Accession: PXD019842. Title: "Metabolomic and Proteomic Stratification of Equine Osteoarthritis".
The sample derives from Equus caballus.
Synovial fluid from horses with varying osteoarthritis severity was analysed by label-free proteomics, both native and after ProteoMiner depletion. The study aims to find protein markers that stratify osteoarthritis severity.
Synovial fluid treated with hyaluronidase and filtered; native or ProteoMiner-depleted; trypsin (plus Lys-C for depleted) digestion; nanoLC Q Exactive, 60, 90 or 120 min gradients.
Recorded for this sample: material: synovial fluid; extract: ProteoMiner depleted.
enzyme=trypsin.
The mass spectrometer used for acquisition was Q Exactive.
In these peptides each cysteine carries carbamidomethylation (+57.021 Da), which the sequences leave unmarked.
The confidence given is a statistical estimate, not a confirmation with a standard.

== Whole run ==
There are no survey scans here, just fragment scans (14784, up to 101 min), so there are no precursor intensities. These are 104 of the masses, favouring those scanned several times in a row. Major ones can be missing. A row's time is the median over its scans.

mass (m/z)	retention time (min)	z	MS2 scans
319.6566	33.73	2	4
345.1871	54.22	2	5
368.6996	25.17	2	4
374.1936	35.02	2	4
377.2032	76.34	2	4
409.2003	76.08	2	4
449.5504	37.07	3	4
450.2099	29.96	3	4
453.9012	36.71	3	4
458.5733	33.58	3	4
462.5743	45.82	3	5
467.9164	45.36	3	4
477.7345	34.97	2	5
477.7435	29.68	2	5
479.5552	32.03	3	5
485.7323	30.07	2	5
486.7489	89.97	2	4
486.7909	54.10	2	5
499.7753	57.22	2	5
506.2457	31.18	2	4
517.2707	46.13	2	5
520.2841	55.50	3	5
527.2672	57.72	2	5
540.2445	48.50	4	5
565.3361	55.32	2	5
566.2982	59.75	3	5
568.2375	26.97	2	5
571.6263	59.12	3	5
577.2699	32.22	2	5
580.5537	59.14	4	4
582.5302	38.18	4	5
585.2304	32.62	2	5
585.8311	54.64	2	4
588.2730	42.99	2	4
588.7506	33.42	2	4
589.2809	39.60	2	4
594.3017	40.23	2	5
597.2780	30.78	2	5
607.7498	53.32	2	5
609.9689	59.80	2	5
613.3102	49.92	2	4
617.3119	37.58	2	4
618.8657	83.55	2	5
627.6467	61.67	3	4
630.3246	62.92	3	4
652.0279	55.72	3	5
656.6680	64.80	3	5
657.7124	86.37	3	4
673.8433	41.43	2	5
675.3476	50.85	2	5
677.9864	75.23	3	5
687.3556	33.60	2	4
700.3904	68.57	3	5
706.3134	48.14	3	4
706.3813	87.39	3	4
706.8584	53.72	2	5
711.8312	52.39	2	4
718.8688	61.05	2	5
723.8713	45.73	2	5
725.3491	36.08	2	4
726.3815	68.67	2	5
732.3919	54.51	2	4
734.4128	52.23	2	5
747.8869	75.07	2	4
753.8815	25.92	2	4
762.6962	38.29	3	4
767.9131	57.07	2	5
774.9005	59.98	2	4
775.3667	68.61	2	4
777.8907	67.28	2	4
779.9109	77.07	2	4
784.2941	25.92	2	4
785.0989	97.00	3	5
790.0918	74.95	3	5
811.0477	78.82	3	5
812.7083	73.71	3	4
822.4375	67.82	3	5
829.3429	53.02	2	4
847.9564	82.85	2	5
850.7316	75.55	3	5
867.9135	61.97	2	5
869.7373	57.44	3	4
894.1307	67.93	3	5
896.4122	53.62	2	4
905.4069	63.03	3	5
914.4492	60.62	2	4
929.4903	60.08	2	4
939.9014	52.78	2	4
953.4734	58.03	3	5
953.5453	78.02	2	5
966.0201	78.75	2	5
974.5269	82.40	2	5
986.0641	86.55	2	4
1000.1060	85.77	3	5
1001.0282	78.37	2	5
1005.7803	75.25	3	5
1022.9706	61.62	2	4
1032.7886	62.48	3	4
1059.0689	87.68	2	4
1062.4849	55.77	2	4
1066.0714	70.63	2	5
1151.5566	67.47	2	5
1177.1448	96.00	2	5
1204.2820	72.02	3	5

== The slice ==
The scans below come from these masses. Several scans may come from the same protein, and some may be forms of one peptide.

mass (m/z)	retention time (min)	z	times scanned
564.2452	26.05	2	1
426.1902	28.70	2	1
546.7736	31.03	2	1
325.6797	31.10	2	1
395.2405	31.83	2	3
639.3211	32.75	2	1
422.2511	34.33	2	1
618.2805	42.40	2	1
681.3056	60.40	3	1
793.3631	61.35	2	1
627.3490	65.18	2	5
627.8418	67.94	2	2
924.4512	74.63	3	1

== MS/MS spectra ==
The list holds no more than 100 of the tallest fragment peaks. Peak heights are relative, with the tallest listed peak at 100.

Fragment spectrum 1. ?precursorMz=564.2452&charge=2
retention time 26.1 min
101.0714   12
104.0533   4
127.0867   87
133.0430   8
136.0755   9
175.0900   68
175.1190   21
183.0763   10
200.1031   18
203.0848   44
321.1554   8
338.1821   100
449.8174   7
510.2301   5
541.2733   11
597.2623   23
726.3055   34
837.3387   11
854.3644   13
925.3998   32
Ranking:
1) AMAQESGDYR, 99%
Peak assignments: immonium Q (101.0714), immonium M (104.0533), immonium Y (136.0755), a2 (175.0900), y1 (175.1190), internal AQ (200.1031), b2 (203.0848), y2-NH3 (321.1554), y2 (338.1821), y4 (510.2301), y5 (597.2623), y6 (726.3055), y7-NH3 (837.3387), y7 (854.3644), y8 (925.3998)

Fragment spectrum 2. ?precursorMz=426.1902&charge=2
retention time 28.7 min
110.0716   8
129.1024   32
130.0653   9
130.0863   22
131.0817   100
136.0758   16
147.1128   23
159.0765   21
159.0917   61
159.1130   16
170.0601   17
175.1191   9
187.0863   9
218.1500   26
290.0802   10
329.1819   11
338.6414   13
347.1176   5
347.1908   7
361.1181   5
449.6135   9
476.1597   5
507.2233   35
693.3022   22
Ranking:
1) SAWCEAK, 99%
Peak assignments: y1-H2O (129.1024), y1-NH3 (130.0863), a2 (131.0817), y1 (147.1128), b2 (159.0765), immonium W (159.0917), y2 (218.1500), internal CE (290.0802), y3-H2O (329.1819), y5-NH3 2+ (338.6414), internal WC (347.1176), y3 (347.1908), internal CEA (361.1181), internal WCE (476.1597), y4 (507.2233), y5 (693.3022)

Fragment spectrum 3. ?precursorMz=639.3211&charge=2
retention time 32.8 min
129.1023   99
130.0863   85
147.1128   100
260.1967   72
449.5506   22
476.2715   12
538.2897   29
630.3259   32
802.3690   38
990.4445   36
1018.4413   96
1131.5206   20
Ranking:
1) SDQSRLDSELK, 90%
Peak assignments: y1-H2O (129.1023), y1-NH3 (130.0863), y1 (147.1128), y2 (260.1967), y4 (476.2715), y9 2+ (538.2897), b7 (802.3690), a9 (990.4445), b9 (1018.4413), b10 (1131.5206)

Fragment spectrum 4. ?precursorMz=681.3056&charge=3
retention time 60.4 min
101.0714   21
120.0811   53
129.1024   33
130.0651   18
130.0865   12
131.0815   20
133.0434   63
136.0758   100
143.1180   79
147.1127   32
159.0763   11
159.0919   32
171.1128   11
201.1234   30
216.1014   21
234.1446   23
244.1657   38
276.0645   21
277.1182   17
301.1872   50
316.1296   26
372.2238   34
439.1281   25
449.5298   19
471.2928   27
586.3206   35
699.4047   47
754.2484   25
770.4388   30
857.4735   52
Ranking:
1) WEYCDISACSALDVAGPK, 99%
Peak assignments: y1-H2O (129.1024), y1-NH3 (130.0865), internal SA-CO (131.0815), immonium C(cam) (133.0434), immonium Y (136.0758), internal VA-CO (143.1180), y1 (147.1127), internal SA (159.0763), immonium W (159.0919), internal VA (171.1128), internal IS (201.1234), y2 (244.1657), internal CD (276.0645), y3 (301.1872), b2 (316.1296), y4 (372.2238), internal YCD (439.1281), y5 (471.2928), y6 (586.3206), y7 (699.4047), b5 (754.2484), y8 (770.4388), y9 (857.4735)

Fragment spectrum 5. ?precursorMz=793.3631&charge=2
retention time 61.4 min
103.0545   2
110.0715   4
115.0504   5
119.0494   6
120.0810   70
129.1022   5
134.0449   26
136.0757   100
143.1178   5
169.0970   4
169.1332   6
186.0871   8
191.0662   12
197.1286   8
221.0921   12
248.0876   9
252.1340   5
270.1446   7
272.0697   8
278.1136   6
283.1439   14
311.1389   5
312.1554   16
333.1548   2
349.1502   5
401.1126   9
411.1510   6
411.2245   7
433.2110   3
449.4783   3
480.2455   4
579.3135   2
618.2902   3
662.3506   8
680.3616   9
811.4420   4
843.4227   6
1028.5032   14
Ranking:
1) VPVDPATYGQFYGGD, 99%
Peak assignments: internal GG (115.0504), immonium F (120.0810), y1 (134.0449), immonium Y (136.0757), internal PA (169.0970), a2 (169.1332), internal GQ (186.0871), y2 (191.0662), b2 (197.1286), internal YG (221.0921), y3 (248.0876), internal PAT-H2O (252.1340), internal PAT (270.1446), internal YGG (278.1136), internal FY-CO (283.1439), internal FY (311.1389), internal PVD (312.1554), internal GQF (333.1548), internal YGQ (349.1502), y4 (411.1510), b4 (411.2245), internal PATY (433.2110), internal PVDPA (480.2455), b6 (579.3135), internal PATYGQ (618.2902), b7-H2O (662.3506), b7 (680.3616), b8 (843.4227), b10 (1028.5032)

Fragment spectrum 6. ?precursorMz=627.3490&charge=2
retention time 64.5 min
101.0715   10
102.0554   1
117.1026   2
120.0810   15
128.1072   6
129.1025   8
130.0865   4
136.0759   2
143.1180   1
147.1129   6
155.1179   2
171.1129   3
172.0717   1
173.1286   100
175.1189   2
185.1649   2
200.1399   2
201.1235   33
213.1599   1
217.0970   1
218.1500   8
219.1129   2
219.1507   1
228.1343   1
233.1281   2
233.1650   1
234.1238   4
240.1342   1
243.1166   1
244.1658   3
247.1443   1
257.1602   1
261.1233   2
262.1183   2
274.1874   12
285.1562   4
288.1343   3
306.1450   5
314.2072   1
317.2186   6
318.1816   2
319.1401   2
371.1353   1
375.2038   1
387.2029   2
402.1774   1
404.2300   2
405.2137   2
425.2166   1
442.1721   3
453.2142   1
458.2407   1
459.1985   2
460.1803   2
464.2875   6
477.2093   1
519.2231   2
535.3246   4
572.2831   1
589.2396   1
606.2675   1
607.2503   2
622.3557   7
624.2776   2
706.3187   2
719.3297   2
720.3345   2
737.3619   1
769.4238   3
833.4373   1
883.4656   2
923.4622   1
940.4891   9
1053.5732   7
Ranking:
1) TVLGNFSAFVAK, 99%
Peak assignments: immonium F (120.0810), y1-H2O (129.1025), y1-NH3 (130.0865), internal LG-CO (143.1180), y1 (147.1129), internal LG (171.1129), internal GN (172.0717), a2 (173.1286), internal VL-CO (185.1649), y2-H2O (200.1399), b2 (201.1235), internal VL (213.1599), y2 (218.1500), internal AF (219.1129), internal FV-CO (219.1507), internal NF-CO (234.1238), internal FV (247.1443), internal NF (262.1183), internal LGN (285.1562), internal FSA-H2O (288.1343), internal FSA (306.1450), b3 (314.2072), y3 (317.2186), internal AFV (318.1816), internal GNF (319.1401), internal SAFV (405.2137), internal FSAF (453.2142), y4 (464.2875), y5 (535.3246), y6 (622.3557), y7 (769.4238), y8 (883.4656), y9-NH3 (923.4622), y9 (940.4891), y10 (1053.5732)

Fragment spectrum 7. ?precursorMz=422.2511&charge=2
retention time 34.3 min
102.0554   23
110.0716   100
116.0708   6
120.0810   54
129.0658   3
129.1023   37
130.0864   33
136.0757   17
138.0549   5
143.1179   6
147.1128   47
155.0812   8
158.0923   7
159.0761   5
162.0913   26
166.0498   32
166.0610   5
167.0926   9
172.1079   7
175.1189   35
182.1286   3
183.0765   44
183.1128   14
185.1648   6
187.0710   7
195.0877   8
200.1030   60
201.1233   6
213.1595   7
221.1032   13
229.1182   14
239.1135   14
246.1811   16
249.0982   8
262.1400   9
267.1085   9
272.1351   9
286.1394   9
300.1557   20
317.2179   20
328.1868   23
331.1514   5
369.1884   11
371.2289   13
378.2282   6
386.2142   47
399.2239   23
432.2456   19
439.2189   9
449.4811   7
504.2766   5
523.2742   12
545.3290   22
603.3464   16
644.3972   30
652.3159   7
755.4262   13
Ranking:
1) AQVLDAVK, 99%
Peak assignments: y1-H2O (129.1023), y1-NH3 (130.0864), y1 (147.1128), a2 (172.1079), b2-NH3 (183.0765), b2 (200.1030), y2 (246.1811), internal DAV (286.1394), internal LDA (300.1557), y3 (317.2179), internal VLD (328.1868), internal VLDA (399.2239), y4 (432.2456), y5 (545.3290), y6 (644.3972), y7-NH3 (755.4262)

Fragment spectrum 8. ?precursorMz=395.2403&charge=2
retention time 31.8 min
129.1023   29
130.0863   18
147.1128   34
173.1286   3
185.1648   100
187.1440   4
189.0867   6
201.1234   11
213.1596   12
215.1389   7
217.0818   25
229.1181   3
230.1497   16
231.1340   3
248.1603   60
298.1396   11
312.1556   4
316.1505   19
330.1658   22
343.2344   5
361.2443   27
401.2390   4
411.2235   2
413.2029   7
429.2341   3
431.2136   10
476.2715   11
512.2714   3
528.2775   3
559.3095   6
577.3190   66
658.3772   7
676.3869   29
Ranking:
1) IVTDLTK, 80%
2) LVTDLTK, 20%
Peak assignments for the first candidate: y1-H2O (129.1023), y1-NH3 (130.0863), y1 (147.1128), internal VT-CO (173.1286), a2 (185.1648), internal LT-CO (187.1440), internal TD-CO (189.0867), internal VT (201.1234), b2 (213.1596), internal LT (215.1389), internal TD (217.0818), internal DL (229.1181), y2-H2O (230.1497), y2-NH3 (231.1340), y2 (248.1603), internal VTD-H2O (298.1396), internal TDL-H2O (312.1556), internal VTD (316.1505), internal TDL (330.1658), y3-H2O (343.2344), y3 (361.2443), a4 (401.2390), b4-H2O (411.2235), b4 (429.2341), internal TDLT (431.2136), y4 (476.2715), y5-H2O (559.3095), y5 (577.3190), y6-H2O (658.3772), y6 (676.3869)

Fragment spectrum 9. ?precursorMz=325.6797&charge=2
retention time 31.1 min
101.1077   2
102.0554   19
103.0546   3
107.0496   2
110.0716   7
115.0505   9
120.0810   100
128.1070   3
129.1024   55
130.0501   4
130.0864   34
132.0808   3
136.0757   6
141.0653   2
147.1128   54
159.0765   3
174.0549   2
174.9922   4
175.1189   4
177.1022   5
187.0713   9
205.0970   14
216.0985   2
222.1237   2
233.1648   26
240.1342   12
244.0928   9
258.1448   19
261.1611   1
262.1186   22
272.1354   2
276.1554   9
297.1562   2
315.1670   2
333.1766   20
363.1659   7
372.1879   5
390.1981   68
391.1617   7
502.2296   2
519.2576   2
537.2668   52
Ranking:
1) IFGGSVA, 95%
Peak assignments: internal GG (115.0505), immonium F (120.0810), internal FG-CO (177.1022), internal FG (205.0970), a2 (233.1648), y3-H2O (258.1448), b2 (261.1611), internal FGG (262.1186), y3 (276.1554), y4-H2O (315.1670), y4 (333.1766), y5-H2O (372.1879), y5 (390.1981), y6-H2O (519.2576), y6 (537.2668)

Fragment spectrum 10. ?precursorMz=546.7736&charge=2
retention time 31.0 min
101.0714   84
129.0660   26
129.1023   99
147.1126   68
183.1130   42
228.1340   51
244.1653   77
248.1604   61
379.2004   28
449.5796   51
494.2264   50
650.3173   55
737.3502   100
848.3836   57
Ranking:
1) GAVQSGVDMTK, 99%
Peak assignments: a2 (101.0714), b2 (129.0660), y1-H2O (129.1023), y1 (147.1126), b3 (228.1340), y2 (248.1604), y3 (379.2004), y4 (494.2264), y6 (650.3173), y7 (737.3502), y8-NH3 (848.3836)

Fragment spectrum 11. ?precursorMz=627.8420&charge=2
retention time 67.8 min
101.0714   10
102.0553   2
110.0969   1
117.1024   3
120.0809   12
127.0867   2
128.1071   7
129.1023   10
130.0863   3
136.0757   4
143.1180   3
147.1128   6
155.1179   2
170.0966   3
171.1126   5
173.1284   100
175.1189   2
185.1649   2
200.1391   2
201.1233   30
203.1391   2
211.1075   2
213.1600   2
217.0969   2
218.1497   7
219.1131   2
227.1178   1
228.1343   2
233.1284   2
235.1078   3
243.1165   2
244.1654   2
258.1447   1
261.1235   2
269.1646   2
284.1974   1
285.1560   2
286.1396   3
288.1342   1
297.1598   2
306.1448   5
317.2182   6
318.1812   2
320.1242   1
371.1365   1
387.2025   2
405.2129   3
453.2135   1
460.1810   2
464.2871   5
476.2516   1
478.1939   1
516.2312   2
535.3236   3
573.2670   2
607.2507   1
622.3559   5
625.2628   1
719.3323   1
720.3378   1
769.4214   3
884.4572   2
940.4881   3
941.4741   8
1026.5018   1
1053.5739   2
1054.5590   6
Compared with scan 6, this peptide measures about 0.99 Da heavier. The peaks in common include scan 6's b2, y1, y2, y3, y4, y5, y6 and y7. Moved by the same mass: scan 6's y8 to 884.4572, y9 to 941.4741, y10 to 1054.5590.
Ranking:
1) TVLGN(deam)FSAFVAK, 99%
Peak assignments: immonium F (120.0809), y1-H2O (129.1023), y1-NH3 (130.0863), internal LG-CO (143.1180), y1 (147.1128), internal LG (171.1126), a2 (173.1284), internal VL-CO (185.1649), y2-H2O (200.1391), b2 (201.1233), internal VL (213.1600), internal FS-H2O (217.0969), y2 (218.1497), internal AF (219.1131), internal FS (235.1078), internal LGN(deam) (286.1396), internal FSA-H2O (288.1342), internal FSA (306.1448), y3 (317.2182), internal AFV (318.1812), internal GN(deam)F (320.1242), internal SAFV (405.2129), internal FSAF (453.2135), y4 (464.2871), y5 (535.3236), y6 (622.3559), y7 (769.4214), y8 (884.4572), y9 (941.4741), y10 (1054.5590)

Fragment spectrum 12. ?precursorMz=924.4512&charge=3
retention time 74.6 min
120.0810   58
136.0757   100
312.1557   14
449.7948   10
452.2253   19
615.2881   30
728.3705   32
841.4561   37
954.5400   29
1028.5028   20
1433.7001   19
Ranking:
1) VPVDPATYGQFYGGDSYIILYNYR, 90%
Peak assignments: immonium F (120.0810), immonium Y (136.0757), internal PVD (312.1557), y3 (452.2253), y4 (615.2881), y5 (728.3705), y6 (841.4561), y7 (954.5400), b10 (1028.5028), y12 (1433.7001)

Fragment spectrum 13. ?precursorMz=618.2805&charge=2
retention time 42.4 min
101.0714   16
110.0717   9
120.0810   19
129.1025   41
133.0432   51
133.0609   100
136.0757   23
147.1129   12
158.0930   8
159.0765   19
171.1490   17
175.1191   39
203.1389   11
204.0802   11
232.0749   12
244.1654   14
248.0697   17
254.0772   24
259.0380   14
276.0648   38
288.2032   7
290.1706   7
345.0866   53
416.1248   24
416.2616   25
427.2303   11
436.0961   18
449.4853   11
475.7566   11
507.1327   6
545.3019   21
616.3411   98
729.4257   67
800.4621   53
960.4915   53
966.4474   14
Ranking:
1) DCCAIAEQLR, 99%
Peak assignments: immonium Q (101.0714), immonium C(cam) (133.0432), y1-NH3 (158.0930), y1 (175.1191), internal CA-CO (204.0802), internal CA (232.0749), a2 (248.0697), b2 (276.0648), y2 (288.2032), y3 (416.2616), b3 (436.0961), b4 (507.1327), y4 (545.3019), y5 (616.3411), y6 (729.4257), y7 (800.4621), y8 (960.4915)

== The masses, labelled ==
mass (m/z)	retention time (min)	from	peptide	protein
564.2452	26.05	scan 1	AMAQESGDYR	C4a anaphylatoxin (A0A9L0R7H5)
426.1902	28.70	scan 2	SAWCEAK	NBL1
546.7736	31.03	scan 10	GAVQSGVDMTK	PLIN3
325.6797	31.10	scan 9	IFGGSVA	C1S
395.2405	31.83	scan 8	IVTDLTK (I or L uncertain)	ALB
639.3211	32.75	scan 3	SDQSRLDSELK	KRT1 of Homo sapiens (or a close relative), a contaminant
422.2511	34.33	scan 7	AQVLDAVK	COL6A3
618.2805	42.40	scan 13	DCCAIAEQLR	Complement C5 (A0A9L0RMF3)
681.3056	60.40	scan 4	WEYCDISACSALDVAGPK	HABP2
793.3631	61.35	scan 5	VPVDPATYGQFYGGD	GSN
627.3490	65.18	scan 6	TVLGNFSAFVAK	ALB
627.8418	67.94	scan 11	TVLGN(deam)FSAFVAK	ALB
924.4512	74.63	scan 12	VPVDPATYGQFYGGDSYIILYNYR	GSN

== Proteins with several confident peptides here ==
- Scans 5 and 12: 2 peptides of Gelsolin (GSN, Q28372). These scans cover residues 407-430 of its 731 residues.
- Scans 6, 8 and 11: 2 peptides of Albumin (ALB, P35747). These scans cover residues 257-263 and 569-580 of its 607 residues.